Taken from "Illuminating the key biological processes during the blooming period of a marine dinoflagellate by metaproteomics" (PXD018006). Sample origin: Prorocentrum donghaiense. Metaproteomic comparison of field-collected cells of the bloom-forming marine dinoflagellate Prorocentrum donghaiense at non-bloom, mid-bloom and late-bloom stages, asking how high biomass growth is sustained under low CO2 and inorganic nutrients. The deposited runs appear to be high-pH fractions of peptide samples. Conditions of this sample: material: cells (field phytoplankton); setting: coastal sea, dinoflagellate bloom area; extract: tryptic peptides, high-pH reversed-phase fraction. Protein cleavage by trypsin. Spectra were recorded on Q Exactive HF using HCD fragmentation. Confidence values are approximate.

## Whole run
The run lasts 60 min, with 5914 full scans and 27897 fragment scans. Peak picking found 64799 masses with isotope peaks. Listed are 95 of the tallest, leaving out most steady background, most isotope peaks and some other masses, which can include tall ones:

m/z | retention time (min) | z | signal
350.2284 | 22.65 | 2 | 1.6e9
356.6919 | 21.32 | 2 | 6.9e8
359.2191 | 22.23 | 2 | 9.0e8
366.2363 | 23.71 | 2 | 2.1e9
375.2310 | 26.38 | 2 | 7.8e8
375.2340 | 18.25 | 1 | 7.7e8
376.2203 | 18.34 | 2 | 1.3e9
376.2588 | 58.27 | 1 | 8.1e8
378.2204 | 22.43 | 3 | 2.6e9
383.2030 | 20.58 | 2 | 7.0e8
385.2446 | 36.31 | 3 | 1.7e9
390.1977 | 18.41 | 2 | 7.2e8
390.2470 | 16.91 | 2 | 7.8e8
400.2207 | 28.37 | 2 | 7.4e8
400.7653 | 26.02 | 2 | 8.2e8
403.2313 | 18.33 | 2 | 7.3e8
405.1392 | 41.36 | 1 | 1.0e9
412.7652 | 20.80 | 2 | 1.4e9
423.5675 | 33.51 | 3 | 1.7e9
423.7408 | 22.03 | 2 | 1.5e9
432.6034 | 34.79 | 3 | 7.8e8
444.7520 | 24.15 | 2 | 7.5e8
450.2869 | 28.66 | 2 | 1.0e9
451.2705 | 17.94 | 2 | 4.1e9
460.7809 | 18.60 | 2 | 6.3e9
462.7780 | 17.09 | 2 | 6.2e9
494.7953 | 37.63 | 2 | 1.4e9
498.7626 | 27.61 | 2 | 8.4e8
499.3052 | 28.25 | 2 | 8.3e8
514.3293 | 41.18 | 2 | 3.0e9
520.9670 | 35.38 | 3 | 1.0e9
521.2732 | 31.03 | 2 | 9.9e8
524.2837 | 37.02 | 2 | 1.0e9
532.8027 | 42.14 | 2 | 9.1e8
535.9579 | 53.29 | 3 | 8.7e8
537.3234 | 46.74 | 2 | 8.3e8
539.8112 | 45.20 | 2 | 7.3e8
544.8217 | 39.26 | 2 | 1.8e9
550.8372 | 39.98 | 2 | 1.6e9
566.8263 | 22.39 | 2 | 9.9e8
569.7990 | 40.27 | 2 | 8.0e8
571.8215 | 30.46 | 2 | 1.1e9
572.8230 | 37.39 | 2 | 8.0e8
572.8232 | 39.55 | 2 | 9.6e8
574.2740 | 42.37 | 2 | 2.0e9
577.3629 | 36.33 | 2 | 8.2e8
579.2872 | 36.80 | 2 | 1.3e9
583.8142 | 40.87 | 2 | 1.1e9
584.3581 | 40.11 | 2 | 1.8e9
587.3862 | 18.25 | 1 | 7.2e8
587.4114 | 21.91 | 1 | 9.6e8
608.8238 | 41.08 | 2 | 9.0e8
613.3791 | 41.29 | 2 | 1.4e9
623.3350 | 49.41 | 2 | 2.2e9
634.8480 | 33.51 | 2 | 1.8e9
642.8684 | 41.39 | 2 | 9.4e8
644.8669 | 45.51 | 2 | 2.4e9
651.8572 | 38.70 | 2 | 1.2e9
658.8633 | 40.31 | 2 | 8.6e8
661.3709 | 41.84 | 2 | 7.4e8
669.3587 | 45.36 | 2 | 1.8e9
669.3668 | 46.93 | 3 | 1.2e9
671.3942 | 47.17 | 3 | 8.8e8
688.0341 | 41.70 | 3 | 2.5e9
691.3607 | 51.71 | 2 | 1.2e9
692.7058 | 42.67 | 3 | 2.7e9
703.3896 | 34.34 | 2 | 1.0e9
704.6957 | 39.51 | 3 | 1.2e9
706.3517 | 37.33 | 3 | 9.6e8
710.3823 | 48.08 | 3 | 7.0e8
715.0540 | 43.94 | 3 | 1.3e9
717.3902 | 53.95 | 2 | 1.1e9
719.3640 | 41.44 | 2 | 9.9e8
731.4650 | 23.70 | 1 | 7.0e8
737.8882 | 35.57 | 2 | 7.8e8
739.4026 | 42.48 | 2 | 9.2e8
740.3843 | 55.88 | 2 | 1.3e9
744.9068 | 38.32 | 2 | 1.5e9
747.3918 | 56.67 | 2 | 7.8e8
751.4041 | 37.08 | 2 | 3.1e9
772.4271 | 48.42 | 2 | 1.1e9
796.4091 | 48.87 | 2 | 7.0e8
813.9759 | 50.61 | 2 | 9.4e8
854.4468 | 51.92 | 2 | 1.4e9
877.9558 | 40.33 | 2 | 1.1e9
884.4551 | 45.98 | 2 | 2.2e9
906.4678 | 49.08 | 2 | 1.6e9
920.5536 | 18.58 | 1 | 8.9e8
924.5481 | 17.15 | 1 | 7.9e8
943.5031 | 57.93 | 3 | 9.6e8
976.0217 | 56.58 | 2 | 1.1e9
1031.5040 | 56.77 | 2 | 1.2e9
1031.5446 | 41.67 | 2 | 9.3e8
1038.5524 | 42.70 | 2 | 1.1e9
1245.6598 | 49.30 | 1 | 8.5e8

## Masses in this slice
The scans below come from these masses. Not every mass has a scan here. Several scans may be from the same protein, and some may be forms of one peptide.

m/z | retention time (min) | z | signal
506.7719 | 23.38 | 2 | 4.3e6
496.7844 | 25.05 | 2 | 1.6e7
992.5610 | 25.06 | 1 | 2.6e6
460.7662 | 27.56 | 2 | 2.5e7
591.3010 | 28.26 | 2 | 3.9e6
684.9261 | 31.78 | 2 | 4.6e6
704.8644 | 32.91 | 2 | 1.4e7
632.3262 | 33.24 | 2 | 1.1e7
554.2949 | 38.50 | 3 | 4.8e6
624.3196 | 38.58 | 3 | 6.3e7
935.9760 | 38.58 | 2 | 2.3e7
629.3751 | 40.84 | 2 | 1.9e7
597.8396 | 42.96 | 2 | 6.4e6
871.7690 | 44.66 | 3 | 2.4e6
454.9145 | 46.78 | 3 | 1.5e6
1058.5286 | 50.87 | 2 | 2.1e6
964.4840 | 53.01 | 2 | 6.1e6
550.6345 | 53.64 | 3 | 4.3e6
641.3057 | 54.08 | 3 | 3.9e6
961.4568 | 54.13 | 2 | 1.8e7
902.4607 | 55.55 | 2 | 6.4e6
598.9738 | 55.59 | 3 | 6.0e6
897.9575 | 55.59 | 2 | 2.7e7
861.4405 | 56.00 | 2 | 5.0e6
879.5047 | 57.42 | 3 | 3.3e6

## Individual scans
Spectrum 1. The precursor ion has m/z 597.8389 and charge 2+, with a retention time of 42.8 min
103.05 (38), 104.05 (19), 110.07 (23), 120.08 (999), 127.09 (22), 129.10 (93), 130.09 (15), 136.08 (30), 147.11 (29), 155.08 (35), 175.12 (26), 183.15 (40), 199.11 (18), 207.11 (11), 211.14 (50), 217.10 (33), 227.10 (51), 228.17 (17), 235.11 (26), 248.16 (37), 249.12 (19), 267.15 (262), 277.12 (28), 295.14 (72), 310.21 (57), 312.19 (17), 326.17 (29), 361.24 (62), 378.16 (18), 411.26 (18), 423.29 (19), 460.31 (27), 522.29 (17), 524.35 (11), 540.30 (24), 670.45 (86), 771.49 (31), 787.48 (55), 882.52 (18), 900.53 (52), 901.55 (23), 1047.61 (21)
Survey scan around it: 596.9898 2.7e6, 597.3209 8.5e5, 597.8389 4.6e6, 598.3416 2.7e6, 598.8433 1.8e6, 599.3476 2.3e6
Fragment matches:
120.08	imm(F)
129.10	y1-H2O+
130.09	y1-NH3+
147.11	y1+
183.15	internal-PL-CO
199.11	internal-TP
211.14	internal-PL
248.16	y2+
249.12	internal-FE-CO
267.15	a2+
277.12	internal-FE
295.14	b2+
310.21	internal-PLV
312.19	internal-TPL
361.24	y3+
378.16	internal-FET
411.26	internal-TPLV
423.29	internal-PLVL
460.31	y4+
524.35	internal-PLVLT
670.45	y6+
771.49	y7+
882.52	y8-H2O+
900.53	y8+
1047.61	y9+
Proposed peptides:
1. FFETPLVLTK, near certain

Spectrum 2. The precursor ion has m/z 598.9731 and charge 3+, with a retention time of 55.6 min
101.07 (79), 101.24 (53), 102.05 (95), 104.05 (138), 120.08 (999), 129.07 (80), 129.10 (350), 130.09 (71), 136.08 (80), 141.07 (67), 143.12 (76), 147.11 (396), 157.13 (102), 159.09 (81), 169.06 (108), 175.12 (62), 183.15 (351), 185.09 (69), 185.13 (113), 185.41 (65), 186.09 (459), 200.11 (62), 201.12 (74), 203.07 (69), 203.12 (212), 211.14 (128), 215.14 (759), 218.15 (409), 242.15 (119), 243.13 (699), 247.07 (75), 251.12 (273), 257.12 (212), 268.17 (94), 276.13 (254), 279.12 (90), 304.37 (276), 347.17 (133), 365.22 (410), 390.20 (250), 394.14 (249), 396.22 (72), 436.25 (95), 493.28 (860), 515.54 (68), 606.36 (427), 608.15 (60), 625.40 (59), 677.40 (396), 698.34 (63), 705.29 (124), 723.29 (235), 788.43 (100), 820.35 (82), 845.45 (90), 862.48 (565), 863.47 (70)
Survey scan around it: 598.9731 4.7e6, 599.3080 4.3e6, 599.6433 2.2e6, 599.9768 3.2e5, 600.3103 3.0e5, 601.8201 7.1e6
Fragment matches:
101.07	imm(Q)
102.05	imm(E)
104.05	imm(M)
120.08	imm(F)
129.07	internal-GA
129.10	y1-H2O+
130.09	y1-NH3+
147.11	y1+
157.13	internal-AI-CO
183.15	internal-PI-CO
185.09	internal-SP
185.13	internal-AI
186.09	internal-GQ
201.12	y2-NH3+
203.07	internal-DS
211.14	internal-PI
215.14	a2+
218.15	y2+
242.15	internal-AIG
243.13	b2+
247.07	internal-MD
257.12	internal-GQA
268.17	internal-PIG
276.13	internal-GAF
347.17	internal-GAFA
365.22	y3+
390.20	b3+
394.14	internal-FMD
396.22	internal-PIGQ
436.25	y4+
493.28	y5+
606.36	y6+
677.40	y7+
705.29	b6-H2O+
723.29	b6+
788.43	y8-NH3+
820.35	b7+
845.45	y9-NH3+
862.48	y9+
Proposed peptides:
1. LEFMDSPIGQAIGAFAK, near certain

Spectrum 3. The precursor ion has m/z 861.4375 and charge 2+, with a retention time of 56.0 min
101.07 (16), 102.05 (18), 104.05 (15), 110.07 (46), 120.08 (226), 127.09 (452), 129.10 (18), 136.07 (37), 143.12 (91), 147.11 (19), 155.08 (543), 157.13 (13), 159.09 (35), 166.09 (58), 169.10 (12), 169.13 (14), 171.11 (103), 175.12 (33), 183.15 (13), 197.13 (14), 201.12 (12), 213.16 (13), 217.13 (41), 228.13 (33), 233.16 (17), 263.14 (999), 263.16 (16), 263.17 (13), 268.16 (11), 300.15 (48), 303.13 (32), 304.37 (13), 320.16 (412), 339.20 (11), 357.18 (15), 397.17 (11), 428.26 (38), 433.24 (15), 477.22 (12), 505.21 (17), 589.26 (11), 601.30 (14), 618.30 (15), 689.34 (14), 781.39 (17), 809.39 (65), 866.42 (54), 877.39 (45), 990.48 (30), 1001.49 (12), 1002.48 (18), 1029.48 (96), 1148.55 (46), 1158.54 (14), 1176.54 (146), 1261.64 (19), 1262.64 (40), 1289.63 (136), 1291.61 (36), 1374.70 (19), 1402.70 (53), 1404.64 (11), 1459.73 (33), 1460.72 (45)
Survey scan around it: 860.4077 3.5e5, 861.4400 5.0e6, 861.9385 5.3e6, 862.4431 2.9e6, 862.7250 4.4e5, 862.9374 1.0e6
Fragment matches:
102.05	imm(E)
104.05	imm(M)
110.07	imm(H)
120.08	imm(F)
127.09	internal-GP-CO
136.07	imm(Y)
143.12	a2+
155.08	internal-GP
166.09	y1+
171.11	b2+
263.14	y2+
268.16	internal-IGP
300.15	b3+
320.16	y3+
397.17	internal-GMAH
433.24	y4+
505.21	internal-HGYF
601.30	b6+
809.39	b8+
866.42	b9+
1001.49	a10+
1029.48	b10+
1148.55	a11+
1158.54	b11-H2O+
1176.54	b11+
1261.64	a12+
1289.63	b12+
1402.70	b13+
1459.73	b14+
1460.72	b14+ 13C
Proposed peptides:
1. GLEIGMAHGYFIIGPF, near certain

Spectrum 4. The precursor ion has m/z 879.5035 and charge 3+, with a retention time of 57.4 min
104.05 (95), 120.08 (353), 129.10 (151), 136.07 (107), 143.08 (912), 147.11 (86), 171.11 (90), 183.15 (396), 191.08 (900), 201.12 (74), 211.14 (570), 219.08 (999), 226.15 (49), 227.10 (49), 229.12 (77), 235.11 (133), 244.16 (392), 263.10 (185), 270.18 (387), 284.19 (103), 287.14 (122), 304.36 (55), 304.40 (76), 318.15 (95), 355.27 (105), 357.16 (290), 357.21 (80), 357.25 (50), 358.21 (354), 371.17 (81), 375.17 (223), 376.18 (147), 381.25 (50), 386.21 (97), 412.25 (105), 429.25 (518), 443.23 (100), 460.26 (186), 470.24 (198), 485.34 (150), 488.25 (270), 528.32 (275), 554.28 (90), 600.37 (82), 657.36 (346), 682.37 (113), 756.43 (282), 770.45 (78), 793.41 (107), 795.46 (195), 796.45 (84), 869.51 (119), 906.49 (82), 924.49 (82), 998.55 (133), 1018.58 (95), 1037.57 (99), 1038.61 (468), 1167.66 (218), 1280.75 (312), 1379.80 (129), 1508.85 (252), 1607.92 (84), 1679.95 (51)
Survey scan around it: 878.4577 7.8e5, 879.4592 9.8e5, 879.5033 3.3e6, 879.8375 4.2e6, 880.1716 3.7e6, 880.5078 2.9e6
Fragment matches:
104.05	imm(M)
120.08	imm(F)
129.10	y1-H2O+
147.11	y1+
171.11	internal-GL
183.15	internal-IP-CO
191.08	a2+
201.12	internal-VE-CO
211.14	internal-IP
219.08	b2+
226.15	y2-H2O+
227.10	internal-EP
229.12	internal-VE
244.16	y2+
270.18	internal-VGL
284.19	internal-GLI
318.15	b3+
357.16	b4-H2O+
357.25	y3+
358.21	internal-PLF
375.17	b4+
381.25	internal-GLIP
429.25	internal-PLFA
460.26	a5+
470.24	b5-H2O+
485.34	y4+
488.25	b5+
528.32	internal-PLFAV
554.28	internal-PEVLD
600.37	y5+
657.36	internal-PLFAVE
682.37	internal-PEVLDK
795.46	y14-H2O++
1018.58	y18++
1038.61	y9+
1167.66	y10+
1280.75	y11+
1379.80	y12+
1508.85	y13+
1607.92	y14+
Proposed peptides:
1. SMVGLIPLFAVEVLEPEVLDKLPK, near certain

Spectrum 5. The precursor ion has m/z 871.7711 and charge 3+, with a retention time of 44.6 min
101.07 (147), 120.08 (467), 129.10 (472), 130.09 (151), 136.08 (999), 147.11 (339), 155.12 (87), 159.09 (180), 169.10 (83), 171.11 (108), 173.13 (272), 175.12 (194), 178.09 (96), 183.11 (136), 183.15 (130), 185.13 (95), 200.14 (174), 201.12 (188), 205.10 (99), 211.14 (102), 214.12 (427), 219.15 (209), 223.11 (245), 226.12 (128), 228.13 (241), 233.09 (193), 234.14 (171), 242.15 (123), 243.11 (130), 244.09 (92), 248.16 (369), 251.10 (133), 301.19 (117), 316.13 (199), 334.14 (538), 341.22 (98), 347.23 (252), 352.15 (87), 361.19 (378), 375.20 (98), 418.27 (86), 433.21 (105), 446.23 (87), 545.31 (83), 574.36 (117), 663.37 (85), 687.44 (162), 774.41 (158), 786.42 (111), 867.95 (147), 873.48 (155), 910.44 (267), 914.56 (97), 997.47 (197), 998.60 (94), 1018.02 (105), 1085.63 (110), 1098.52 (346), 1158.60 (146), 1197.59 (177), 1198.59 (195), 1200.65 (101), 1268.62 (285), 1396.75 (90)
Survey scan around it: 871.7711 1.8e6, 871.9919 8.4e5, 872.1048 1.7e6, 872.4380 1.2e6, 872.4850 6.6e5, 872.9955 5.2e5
Fragment matches:
101.07	imm(Q)
129.10	y1-H2O+
130.09	y1-NH3+
136.08	imm(Y)
147.11	y1+
159.09	imm(W)
223.11	a2+
228.13	internal-GGI
233.09	b2-H2O+
244.09	internal-AGD
248.16	y2+
251.10	b2+
334.14	b3-H2O+
341.22	internal-ILN
347.23	y3+
352.15	b3+
433.21	b4-H2O+
574.36	y5+
687.44	y6+
786.42	y16++
867.95	y17++
914.56	y9+
1018.02	y19++
1085.63	y11+
1200.65	y12+
Proposed peptides:
1. YSTVQNWYAGDKDGNGGILNLVTK, near certain

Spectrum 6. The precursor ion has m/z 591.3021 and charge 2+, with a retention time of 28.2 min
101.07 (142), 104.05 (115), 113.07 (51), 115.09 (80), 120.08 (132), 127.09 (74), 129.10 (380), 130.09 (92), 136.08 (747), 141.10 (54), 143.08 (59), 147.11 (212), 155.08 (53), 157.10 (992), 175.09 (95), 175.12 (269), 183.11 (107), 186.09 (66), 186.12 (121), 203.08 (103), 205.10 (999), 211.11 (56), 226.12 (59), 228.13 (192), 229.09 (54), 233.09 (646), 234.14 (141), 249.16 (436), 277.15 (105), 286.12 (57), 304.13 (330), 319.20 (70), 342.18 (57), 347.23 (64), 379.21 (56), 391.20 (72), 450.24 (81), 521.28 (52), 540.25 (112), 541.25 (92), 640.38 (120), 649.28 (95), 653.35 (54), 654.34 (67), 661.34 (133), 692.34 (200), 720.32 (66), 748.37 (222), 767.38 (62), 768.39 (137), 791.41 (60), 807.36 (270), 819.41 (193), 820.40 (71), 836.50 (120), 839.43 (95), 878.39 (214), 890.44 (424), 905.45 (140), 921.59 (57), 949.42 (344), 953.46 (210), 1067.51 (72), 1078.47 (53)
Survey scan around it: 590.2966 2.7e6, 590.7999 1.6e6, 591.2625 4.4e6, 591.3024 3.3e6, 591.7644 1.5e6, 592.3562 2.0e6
Fragment matches:
104.05	imm(M)
129.10	y1-H2O+
130.09	y1-NH3+
136.08	imm(Y)
147.11	y1+
249.16	a2+
277.15	b2+
304.13	internal-AMT
319.20	y3+
342.18	internal-VGNA
391.20	b3+
450.24	y4+
521.28	y5+
661.34	b6+
692.34	y7+
791.41	y8+
905.45	y9+
Proposed peptides:
1. YLNVGNAMTAK, near certain

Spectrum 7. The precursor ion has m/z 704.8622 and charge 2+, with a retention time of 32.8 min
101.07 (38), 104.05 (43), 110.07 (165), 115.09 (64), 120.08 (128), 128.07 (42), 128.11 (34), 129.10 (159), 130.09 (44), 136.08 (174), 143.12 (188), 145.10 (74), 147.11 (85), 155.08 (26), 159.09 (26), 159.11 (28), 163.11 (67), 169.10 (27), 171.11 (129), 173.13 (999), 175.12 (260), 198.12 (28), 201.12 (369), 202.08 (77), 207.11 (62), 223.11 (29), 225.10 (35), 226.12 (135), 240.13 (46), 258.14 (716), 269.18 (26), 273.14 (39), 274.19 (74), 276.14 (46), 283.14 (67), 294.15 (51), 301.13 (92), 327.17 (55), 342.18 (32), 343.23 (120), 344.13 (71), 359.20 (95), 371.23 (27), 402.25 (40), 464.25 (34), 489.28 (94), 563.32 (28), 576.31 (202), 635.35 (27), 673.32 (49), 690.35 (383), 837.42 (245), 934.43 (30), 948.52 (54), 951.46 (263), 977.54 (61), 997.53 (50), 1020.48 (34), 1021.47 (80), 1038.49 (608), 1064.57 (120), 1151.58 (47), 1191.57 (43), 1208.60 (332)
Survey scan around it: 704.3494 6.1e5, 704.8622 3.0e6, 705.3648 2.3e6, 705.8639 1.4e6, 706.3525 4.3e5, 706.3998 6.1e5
Fragment matches:
101.07	imm(Q)
120.08	imm(F)
143.12	internal-IG-CO
171.11	internal-IG
173.13	a2+
175.12	y1+
201.12	b2+
202.08	internal-SN
240.13	b3-H2O+
258.14	b3+
274.19	y2+
343.23	a4+
371.23	b4+
402.25	y3+
489.28	y4+
576.31	y5+
673.32	y6-NH3+
690.35	y6+
837.42	y7+
934.43	y8-NH3+
951.46	y8+
1020.48	y9-H2O+
1021.47	y9-NH3+
1038.49	y9+
1151.58	y10+
1191.57	y11-NH3+
1208.60	y11+
Proposed peptides:
1. SIGLSNFNSSQVR, near certain

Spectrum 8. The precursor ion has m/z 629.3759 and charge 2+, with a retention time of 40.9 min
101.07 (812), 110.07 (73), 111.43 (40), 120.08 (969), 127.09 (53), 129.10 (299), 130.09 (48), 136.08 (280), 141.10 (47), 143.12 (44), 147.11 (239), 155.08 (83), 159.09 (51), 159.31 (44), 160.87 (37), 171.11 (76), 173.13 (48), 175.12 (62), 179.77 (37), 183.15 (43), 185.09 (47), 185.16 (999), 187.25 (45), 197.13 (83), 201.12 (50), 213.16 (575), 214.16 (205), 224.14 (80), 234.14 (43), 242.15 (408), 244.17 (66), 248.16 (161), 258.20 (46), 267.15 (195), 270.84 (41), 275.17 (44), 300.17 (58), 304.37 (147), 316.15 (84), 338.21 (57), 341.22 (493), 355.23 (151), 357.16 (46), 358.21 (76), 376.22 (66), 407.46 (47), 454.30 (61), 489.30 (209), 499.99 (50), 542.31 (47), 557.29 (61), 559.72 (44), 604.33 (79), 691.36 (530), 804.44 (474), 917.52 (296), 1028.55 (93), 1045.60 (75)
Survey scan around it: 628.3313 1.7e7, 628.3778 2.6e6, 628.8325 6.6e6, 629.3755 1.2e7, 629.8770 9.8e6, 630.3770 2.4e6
Fragment matches:
101.07	imm(Q)
129.10	y1-H2O+
130.09	y1-NH3+
147.11	y1+
173.13	internal-IS-CO
185.16	a2+
201.12	internal-IS
213.16	b2+
214.16	internal-LQ-CO
242.15	internal-LQ
248.16	y2+
316.15	internal-ISD
341.22	b3+
355.23	internal-LQL
358.21	y3-H2O+
376.22	y3+
454.30	b4+
489.30	y4+
604.33	y5+
691.36	y6+
804.44	y7+
917.52	y8+
1028.55	y9-NH3+
1045.60	y9+
Proposed peptides:
1. VLQLISDLQTK, near certain

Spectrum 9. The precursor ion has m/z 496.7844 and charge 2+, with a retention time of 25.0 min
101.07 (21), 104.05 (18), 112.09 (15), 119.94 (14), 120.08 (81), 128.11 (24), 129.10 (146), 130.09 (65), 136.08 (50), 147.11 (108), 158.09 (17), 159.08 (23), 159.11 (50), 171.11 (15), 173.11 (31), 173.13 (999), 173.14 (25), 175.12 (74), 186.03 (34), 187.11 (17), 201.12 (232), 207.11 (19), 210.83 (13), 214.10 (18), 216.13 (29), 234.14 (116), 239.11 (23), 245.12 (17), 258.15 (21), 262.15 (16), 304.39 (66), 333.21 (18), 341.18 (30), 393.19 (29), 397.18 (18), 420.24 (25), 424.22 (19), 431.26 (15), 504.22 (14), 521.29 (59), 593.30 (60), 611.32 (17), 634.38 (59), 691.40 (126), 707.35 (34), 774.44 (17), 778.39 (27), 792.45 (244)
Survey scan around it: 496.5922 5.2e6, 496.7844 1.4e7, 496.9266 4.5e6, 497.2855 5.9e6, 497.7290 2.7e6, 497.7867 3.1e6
Fragment matches:
129.10	y1-H2O+
130.09	y1-NH3+
147.11	y1+
159.08	internal-TG
159.11	internal-SV-CO
171.11	internal-GL
173.13	a2+
187.11	internal-SV
201.12	b2+
216.13	y2-H2O+
234.14	y2+
333.21	y3+
341.18	b4-H2O+
420.24	y4+
521.29	y5+
634.38	y6+
691.40	y7+
774.44	y8-H2O+
792.45	y8+
Proposed peptides:
1. SLTGLTSVSK, near certain

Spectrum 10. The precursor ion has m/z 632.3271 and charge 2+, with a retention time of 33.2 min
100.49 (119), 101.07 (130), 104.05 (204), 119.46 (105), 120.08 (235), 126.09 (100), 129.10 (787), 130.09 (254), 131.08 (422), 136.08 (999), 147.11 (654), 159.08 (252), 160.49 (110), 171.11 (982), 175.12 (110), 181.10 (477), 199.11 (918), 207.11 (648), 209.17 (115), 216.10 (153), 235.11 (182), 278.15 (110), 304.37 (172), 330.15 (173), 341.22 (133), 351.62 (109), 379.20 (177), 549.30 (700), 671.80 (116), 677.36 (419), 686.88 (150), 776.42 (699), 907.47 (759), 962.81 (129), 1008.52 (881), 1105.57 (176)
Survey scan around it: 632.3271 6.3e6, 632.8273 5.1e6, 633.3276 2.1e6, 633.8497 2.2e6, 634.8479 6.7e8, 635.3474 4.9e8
Fragment matches:
101.07	imm(Q)
104.05	imm(M)
129.10	y1-H2O+
130.09	y1-NH3+
131.08	a2+
147.11	y1+
159.08	b2+
171.11	internal-GL
181.10	internal-TP-H2O
199.11	internal-TP
278.15	y2+
330.15	internal-PTM
379.20	y3+
549.30	y5+
677.36	y6+
776.42	y7+
907.47	y8+
1008.52	y9+
1105.57	y10+
Proposed peptides:
1. GTPTMVQGLTMK, near certain

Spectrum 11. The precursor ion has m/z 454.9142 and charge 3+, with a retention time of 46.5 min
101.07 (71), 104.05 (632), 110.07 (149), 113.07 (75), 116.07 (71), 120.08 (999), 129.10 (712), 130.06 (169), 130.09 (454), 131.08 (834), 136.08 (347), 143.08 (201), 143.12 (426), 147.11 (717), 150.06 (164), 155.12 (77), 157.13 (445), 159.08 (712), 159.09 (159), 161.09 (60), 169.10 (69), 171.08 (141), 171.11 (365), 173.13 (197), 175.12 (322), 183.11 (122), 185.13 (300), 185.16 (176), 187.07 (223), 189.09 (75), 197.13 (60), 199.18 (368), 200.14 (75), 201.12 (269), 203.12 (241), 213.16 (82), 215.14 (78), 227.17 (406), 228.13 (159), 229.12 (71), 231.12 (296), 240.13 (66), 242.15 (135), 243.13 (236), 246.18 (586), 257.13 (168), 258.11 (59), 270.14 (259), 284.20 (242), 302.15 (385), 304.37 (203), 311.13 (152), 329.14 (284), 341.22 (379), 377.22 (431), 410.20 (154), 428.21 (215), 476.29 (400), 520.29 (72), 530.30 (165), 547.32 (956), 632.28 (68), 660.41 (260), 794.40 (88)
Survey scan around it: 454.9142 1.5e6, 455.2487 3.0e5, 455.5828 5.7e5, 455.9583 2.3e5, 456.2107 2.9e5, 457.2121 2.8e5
Fragment matches:
104.05	imm(M)
129.10	y1-H2O+
130.09	y1-NH3+
131.08	a2+
147.11	y1+
159.08	b2+
246.18	y2+
258.11	internal-ADA
284.20	internal-LAV
302.15	internal-AVM
329.14	b4-H2O+
377.22	y3+
428.21	b5-H2O+
476.29	y4+
530.30	y5-NH3+
547.32	y5+
632.28	b7+
660.41	y6+
Proposed peptides:
1. SASTVADALAVMVK, near certain

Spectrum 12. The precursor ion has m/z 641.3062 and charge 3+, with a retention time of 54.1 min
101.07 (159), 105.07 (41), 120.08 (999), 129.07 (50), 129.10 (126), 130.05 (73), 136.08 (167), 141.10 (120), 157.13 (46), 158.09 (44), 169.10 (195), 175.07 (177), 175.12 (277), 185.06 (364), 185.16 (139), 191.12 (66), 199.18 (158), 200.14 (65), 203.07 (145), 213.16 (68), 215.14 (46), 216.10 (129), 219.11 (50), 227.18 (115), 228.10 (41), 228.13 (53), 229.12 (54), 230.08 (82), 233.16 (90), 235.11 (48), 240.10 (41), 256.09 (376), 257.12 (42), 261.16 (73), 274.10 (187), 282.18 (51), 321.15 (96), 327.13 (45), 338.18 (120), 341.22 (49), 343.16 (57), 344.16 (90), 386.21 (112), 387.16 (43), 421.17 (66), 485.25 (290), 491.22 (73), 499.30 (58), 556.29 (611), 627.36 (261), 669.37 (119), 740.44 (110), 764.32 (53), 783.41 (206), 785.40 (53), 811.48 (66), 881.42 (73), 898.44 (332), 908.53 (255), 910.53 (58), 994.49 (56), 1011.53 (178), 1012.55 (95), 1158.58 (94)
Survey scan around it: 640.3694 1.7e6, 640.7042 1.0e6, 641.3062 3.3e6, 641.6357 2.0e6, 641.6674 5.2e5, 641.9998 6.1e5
Fragment matches:
101.07	imm(Q)
120.08	imm(F)
136.08	imm(Y)
158.09	y1-NH3+
175.07	a2+
175.12	y1+
185.06	b2-H2O+
191.12	internal-AF-CO
200.14	internal-NL-CO
203.07	b2+
216.10	internal-SQ
219.11	internal-AF
228.13	internal-NL
229.12	internal-LD
230.08	internal-DN
233.16	internal-FL-CO
235.11	internal-FS
256.09	b3-H2O+
257.12	internal-QQ
261.16	internal-FL
274.10	b3+
321.15	y2-NH3+
338.18	y2+
343.16	internal-LDN
344.16	internal-SQQ
421.17	b4+
485.25	y3+
491.22	internal-FSQQ
556.29	y4+
669.37	y5+
764.32	b7+
783.41	y6+
881.42	y7-NH3+
898.44	y7+
994.49	y8-NH3+
1011.53	y8+
1158.58	y9+
Proposed peptides:
1. DSAFSQQFLDNLAFYR, near certain

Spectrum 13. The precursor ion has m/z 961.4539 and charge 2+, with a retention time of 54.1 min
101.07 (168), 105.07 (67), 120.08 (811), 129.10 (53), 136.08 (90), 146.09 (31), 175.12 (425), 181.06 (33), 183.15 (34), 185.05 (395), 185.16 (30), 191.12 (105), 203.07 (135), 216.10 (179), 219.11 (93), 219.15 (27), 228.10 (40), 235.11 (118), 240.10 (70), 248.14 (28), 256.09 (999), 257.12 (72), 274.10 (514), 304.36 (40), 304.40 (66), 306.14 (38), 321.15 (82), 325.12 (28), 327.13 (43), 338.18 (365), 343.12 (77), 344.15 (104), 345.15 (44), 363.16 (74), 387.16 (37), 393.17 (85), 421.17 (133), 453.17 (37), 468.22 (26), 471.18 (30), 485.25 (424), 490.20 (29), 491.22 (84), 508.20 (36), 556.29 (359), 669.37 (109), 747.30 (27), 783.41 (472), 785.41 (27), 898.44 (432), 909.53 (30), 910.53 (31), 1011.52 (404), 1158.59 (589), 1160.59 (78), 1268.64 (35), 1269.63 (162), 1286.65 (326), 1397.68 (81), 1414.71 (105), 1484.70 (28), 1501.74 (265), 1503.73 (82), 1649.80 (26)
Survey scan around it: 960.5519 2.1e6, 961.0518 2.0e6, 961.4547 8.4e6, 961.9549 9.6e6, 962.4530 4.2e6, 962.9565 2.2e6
The same neutral mass as scan 12, at another charge and at about the same time. Recurring here: scan 12's y2+, y3+, y4+, y5+, y6+, y7+, y8+ and y9+.
Fragment matches:
101.07	imm(Q)
120.08	imm(F)
136.08	imm(Y)
175.12	y1+
185.05	b2-H2O+
191.12	internal-AF-CO
203.07	b2+
216.10	internal-SQ
219.11	internal-AF
235.11	internal-FS
256.09	b3-H2O+
257.12	internal-QQ
274.10	b3+
306.14	internal-SAF
321.15	y2-NH3+
338.18	y2+
344.15	internal-SQQ
345.15	internal-FSQ-H2O
363.16	internal-FSQ
393.17	a4+
421.17	b4+
468.22	y3-NH3+
485.25	y3+
490.20	b5-H2O+
491.22	internal-FSQQ
508.20	b5+
556.29	y4+
669.37	y5+
747.30	b7-NH3+
783.41	y6+
898.44	y7+
1011.52	y8+
1158.59	y9+
1268.64	y10-H2O+
1269.63	y10-NH3+
1286.65	y10+
1397.68	y11-NH3+
1414.71	y11+
1501.74	y12+
Proposed peptides:
1. DSAFSQQFLDNLAFYR, near certain

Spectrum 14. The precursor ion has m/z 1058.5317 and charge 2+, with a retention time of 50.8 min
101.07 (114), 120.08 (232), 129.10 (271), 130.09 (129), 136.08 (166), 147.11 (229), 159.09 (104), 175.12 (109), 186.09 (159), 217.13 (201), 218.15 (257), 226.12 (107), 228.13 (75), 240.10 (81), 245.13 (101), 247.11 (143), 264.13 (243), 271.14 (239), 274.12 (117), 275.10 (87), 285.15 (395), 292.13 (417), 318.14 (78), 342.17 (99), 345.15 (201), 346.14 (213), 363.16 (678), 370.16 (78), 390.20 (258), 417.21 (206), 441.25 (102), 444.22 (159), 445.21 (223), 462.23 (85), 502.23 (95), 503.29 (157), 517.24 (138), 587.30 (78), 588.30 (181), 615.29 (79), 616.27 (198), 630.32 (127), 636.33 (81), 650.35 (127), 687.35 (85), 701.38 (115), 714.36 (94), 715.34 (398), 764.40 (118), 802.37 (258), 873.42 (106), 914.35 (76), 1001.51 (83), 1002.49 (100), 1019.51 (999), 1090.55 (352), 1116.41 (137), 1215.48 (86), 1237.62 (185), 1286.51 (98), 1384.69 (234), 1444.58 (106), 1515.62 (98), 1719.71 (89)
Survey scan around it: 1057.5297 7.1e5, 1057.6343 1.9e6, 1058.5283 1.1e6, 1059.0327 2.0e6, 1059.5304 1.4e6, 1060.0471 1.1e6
Fragment matches:
101.07	a1+
120.08	imm(F)
129.10	y1-H2O+
130.09	y1-NH3+
136.08	imm(Y)
147.11	y1+
218.15	y2+
226.12	internal-APG
228.13	internal-AVG
264.13	a2+
271.14	internal-VGN
274.12	b2-H2O+
275.10	b2-NH3+
292.13	b2+
345.15	b3-H2O+
346.14	b3-NH3+
363.16	b3+
390.20	y4+
444.22	b4-H2O+
445.21	b4-NH3+
462.23	b4+
502.23	b5-NH3+
517.24	internal-PGTNF
615.29	b6-H2O+
616.27	b6-NH3+
630.32	internal-PGTNFI
650.35	y6+
714.36	b7-H2O+
715.34	b7-NH3+
764.40	y7+
1001.51	y10-H2O+
1002.49	y10-NH3+
1019.51	y10+
1090.55	y11+
1237.62	y12+
1384.69	y13+
Proposed peptides:
1. QYAVGNVFFAPGTNFIGDAK, near certain

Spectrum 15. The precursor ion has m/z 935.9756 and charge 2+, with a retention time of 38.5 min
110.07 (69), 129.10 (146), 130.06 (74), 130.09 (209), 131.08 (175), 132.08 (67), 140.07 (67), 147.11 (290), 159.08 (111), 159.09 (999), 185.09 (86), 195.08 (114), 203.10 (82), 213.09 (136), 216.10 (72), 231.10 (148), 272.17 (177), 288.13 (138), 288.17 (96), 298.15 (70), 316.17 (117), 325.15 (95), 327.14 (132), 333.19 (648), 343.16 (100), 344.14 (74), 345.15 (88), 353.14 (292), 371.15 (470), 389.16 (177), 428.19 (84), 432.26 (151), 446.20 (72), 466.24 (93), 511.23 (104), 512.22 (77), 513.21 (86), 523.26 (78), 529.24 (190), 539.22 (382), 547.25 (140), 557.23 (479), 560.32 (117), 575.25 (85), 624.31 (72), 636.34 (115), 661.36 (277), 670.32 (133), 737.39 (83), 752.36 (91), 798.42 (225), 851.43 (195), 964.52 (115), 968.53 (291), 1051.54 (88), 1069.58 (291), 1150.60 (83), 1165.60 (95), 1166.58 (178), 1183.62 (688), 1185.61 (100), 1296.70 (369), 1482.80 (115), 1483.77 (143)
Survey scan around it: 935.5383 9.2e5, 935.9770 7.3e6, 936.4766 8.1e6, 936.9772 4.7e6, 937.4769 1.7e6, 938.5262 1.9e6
Fragment matches:
110.07	imm(H)
129.10	y1-H2O+
130.09	y1-NH3+
131.08	internal-TG-CO
147.11	y1+
159.08	internal-TG
159.09	imm(W)
203.10	a2+
213.09	b2-H2O+
216.10	internal-NT
231.10	b2+
288.13	internal-TW
316.17	y2-NH3+
327.14	internal-GTW-H2O
333.19	y2+
345.15	internal-GTW
371.15	b4-H2O+
389.16	b4+
432.26	y3+
446.20	internal-TGTW
466.24	internal-HTQV
547.25	a5+
557.23	b5-H2O+
560.32	y4+
575.25	b5+
661.36	y5+
670.32	b6-H2O+
798.42	y6+
968.53	y8+
1069.58	y9+
1165.60	y10-H2O+
1166.58	y10-NH3+
1183.62	y10+
1296.70	y11+
1482.80	y12+
Proposed peptides:
1. ETGTWINTGLHTQVWK, near certain

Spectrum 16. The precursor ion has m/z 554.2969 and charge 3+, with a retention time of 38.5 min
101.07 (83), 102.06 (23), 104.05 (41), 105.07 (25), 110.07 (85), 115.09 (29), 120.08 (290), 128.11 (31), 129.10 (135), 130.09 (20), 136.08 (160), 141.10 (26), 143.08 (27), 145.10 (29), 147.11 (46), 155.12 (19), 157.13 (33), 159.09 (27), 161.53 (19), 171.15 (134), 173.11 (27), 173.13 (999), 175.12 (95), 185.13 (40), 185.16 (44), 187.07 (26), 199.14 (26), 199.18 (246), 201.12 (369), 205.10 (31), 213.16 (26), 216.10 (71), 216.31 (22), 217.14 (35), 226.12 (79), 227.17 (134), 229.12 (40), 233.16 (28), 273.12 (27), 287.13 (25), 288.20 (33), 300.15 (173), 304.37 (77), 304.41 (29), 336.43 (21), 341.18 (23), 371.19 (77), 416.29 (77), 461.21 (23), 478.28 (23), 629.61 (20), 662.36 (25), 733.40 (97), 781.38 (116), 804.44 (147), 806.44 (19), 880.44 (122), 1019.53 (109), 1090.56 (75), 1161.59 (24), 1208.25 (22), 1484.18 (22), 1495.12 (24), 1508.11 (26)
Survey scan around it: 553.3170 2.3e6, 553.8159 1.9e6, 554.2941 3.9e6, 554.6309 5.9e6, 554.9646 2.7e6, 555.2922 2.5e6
Fragment matches:
101.07	imm(Q)
104.05	imm(M)
115.09	internal-AA-CO
143.08	internal-AA
157.13	internal-LA-CO
173.13	a2+
175.12	y1+
185.13	internal-LA
187.07	internal-AD
201.12	b2+
216.10	internal-SQ
229.12	internal-DL
287.13	internal-ASQ
288.20	y2+
300.15	internal-LAD
371.19	internal-ADLA
416.29	y3+
662.36	y5+
733.40	y6+
804.44	y7+
1019.53	y9+
1090.56	y10+
1161.59	y11+
Proposed peptides:
1. SLADLAASQAAMDKLR, very likely

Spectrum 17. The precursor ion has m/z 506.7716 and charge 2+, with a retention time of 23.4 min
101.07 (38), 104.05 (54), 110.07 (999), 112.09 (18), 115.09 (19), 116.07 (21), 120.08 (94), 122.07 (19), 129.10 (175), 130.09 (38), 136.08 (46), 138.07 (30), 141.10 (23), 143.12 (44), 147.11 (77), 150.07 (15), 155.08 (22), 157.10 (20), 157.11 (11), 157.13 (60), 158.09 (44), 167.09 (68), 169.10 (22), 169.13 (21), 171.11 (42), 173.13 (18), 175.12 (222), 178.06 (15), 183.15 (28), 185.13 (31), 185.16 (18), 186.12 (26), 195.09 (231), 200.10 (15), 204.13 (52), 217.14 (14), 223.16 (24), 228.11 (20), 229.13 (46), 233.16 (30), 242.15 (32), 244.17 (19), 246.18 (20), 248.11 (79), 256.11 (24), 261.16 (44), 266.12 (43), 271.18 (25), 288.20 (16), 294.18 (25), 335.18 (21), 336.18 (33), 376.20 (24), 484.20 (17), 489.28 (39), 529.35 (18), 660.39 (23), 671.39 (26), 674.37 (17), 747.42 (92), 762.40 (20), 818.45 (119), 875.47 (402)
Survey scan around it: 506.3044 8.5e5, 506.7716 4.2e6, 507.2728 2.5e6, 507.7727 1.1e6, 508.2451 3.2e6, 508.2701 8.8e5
Fragment matches:
101.07	imm(Q)
104.05	imm(M)
110.07	imm(H)
112.09	imm(R-NH3)
158.09	y1-NH3+
167.09	a2+
175.12	y1+
195.09	b2+
242.15	internal-LQ
248.11	b3-H2O+
266.12	b3+
271.18	y2-NH3+
288.20	y2+
484.20	b5+
529.35	y4+
660.39	y5+
747.42	y6+
818.45	y7+
875.47	y8+
Proposed peptides:
1. HGASMLQLR, near certain

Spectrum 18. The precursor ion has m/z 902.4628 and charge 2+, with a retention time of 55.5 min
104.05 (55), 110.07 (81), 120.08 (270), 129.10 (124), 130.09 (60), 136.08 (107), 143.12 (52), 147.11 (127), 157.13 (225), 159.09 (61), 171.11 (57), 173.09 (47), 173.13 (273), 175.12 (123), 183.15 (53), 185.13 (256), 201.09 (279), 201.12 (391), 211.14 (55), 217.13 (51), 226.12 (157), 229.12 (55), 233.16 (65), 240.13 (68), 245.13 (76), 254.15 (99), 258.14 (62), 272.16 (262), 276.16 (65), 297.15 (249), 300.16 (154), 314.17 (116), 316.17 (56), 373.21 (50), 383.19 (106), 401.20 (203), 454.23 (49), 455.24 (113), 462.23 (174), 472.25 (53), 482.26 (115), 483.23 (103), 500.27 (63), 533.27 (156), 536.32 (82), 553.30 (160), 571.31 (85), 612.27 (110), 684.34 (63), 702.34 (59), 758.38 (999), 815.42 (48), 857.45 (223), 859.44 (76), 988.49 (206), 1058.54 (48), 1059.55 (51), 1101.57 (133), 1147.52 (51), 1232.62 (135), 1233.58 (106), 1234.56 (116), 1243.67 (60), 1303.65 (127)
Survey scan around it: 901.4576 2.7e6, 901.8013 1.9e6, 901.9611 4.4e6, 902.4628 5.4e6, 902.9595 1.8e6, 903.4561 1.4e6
Fragment matches:
104.05	imm(M)
129.10	y1-H2O+
130.09	y1-NH3+
143.12	internal-VA-CO
147.11	y1+
157.13	internal-LA-CO
159.09	imm(W)
171.11	internal-VA
173.09	internal-AE-CO
173.13	a2+
185.13	internal-LA
201.09	internal-AE
201.12	b2+
217.13	internal-ML-CO
226.12	internal-PQ
229.12	internal-EV
245.13	internal-ML
254.15	b3-H2O+
258.14	y2-H2O+
272.16	b3+
276.16	y2+
297.15	internal-PQA
300.16	internal-AEV
316.17	internal-AML
373.21	a4+
383.19	b4-H2O+
401.20	b4+
462.23	y3+
482.26	b5-H2O+
483.23	internal-PQAW
500.27	b5+
533.27	y4+
553.30	b6-H2O+
571.31	b6+
612.27	internal-PQAWE
684.34	b7-H2O+
702.34	b7+
758.38	y6+
815.42	b8+
857.45	y7+
988.49	y8+
1101.57	y9+
1232.62	y10+
1303.65	y11+
Proposed peptides:
1. SLAEVAMLMVPQAWEK at M+1, near certain

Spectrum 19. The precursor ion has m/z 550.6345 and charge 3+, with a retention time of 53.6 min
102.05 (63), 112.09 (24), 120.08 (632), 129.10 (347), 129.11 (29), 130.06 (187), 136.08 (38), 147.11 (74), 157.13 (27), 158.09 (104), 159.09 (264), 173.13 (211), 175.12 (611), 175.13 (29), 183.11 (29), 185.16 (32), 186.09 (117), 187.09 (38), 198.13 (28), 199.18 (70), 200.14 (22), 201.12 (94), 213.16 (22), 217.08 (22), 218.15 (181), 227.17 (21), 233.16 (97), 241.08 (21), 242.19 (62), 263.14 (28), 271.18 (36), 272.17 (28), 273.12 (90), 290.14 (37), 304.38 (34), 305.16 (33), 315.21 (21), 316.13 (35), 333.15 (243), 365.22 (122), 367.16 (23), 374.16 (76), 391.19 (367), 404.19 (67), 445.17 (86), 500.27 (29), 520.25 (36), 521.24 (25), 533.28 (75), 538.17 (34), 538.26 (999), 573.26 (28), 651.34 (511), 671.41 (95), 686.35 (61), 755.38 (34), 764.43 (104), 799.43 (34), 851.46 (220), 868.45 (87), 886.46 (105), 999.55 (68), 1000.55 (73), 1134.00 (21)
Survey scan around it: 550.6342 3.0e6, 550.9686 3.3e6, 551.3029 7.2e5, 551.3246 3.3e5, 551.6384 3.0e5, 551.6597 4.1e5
Fragment matches:
102.05	imm(E)
112.09	imm(R-NH3)
120.08	imm(F)
129.11	imm(R)
158.09	y1-NH3+
159.09	imm(W)
173.13	internal-LS-CO
175.12	y1+
183.11	internal-LS-H2O
199.18	internal-LL-CO
201.12	internal-LS
217.08	internal-TD
227.17	internal-LL
242.19	b2+
273.12	y2-NH3+
290.14	y2+
316.13	internal-EW
374.16	y3-NH3+
391.19	y3+
445.17	internal-EEW
500.27	b4+
520.25	y4-H2O+
521.24	y4-NH3+
538.26	y4+
573.26	internal-KEEW
651.34	y5+
686.35	b5+
764.43	y6+
799.43	b6+
851.46	y7+
868.45	b7-H2O+
886.46	b7+
999.55	b8+
1000.55	b8+ 13C
Proposed peptides:
1. LKEEWLSLLFTDR, near certain

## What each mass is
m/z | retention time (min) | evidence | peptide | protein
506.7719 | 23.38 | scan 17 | HGASMLQLR | Uncharacterized protein (A0ABN9SJD3)
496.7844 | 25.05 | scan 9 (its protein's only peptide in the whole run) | SLTGLTSVSK | Mitochondrial-processing peptidase subunit alpha (A0ABN9RM74) (rests on one peptide)
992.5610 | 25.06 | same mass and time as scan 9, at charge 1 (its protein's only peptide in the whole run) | SLTGLTSVSK | Mitochondrial-processing peptidase subunit alpha (A0ABN9RM74) (rests on one peptide)
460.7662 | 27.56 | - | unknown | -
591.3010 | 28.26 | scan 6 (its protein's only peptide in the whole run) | YLNVGNAMTAK | Uncharacterized protein (A0ABN9QQV0) (rests on one peptide)
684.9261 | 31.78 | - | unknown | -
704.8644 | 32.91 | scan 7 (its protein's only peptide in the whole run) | SIGLSNFNSSQVR | NADP-dependent oxidoreductase domain-containing protein (A0ABN9X3A0) (rests on one peptide)
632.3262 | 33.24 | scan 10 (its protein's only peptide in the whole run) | GTPTMVQGLTMK | Uncharacterized protein (A0ABN9QUH8) (rests on one peptide)
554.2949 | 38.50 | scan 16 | SLADLAASQAAMDKLR | Uncharacterized protein (A0ABN9SJD3)
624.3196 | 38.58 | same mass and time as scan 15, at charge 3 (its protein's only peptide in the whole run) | ETGTWINTGLHTQVWK | Hexosyltransferase (A0ABN9RPJ4) (rests on one peptide)
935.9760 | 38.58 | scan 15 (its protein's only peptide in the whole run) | ETGTWINTGLHTQVWK | Hexosyltransferase (A0ABN9RPJ4) (rests on one peptide)
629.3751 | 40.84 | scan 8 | VLQLISDLQTK | Uncharacterized protein (A0ABN9SJD3)
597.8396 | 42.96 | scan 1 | FFETPLVLTK | Glutamine amidotransferase type-2 domain-containing protein (A0ABN9SHM4)
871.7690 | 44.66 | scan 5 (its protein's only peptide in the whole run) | YSTVQNWYAGDKDGNGGILNLVTK | Fe-S cluster assembly protein SufB (A0ABN9QSV3) (rests on one peptide)
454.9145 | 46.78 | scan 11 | SASTVADALAVMVK | Uncharacterized protein (A0ABN9SJD3)
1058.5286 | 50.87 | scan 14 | QYAVGNVFFAPGTNFIGDAK | a variant or close relative of Glutamine amidotransferase type-2 domain-containing protein (A0ABN9SHM4)
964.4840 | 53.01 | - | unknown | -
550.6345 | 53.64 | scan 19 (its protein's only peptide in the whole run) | LKEEWLSLLFTDR | J domain-containing protein (A0ABN9TRN4) (rests on one peptide)
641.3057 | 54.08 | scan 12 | DSAFSQQFLDNLAFYR | PSI subunit V (A0ABN9PLS6)
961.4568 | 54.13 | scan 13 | DSAFSQQFLDNLAFYR | PSI subunit V (A0ABN9PLS6)
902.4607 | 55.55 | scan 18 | SLAEVAMLMVPQAWEK at M+1 | Glutamine amidotransferase type-2 domain-containing protein (A0ABN9SHM4)
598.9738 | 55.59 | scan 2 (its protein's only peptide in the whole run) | LEFMDSPIGQAIGAFAK | PS II complex 12 kDa extrinsic protein (A0ABN9TDX4) (rests on one peptide)
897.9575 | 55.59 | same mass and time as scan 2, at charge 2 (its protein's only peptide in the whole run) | LEFMDSPIGQAIGAFAK | PS II complex 12 kDa extrinsic protein (A0ABN9TDX4) (rests on one peptide)
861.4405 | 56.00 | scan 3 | GLEIGMAHGYFIIGPF | PSI subunit V (A0ABN9PLS6)
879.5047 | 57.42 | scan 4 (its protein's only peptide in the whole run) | SMVGLIPLFAVEVLEPEVLDKLPK | Glucosidase (A0ABN9U2J4) (rests on one peptide)

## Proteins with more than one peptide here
- Scans 1, 14 and 18: 3 peptides of Glutamine amidotransferase type-2 domain-containing protein (PCOR1329_LOCUS29592, A0ABN9SHM4, Prorocentrum cordatum) or of its close relatives.
- Scans 3, 12 and 13: 2 peptides of PSI subunit V (PCOR1329_LOCUS4116, A0ABN9PLS6, Prorocentrum cordatum). These scans cover residues 264-279 and 288-303 of its 496 residues.
- Scans 8, 11, 16 and 17: 4 peptides of Uncharacterized protein (PCOR1329_LOCUS30083, A0ABN9SJD3, Prorocentrum cordatum). These scans cover residues 26-36, 146-168 and 471-486 of its 603 residues.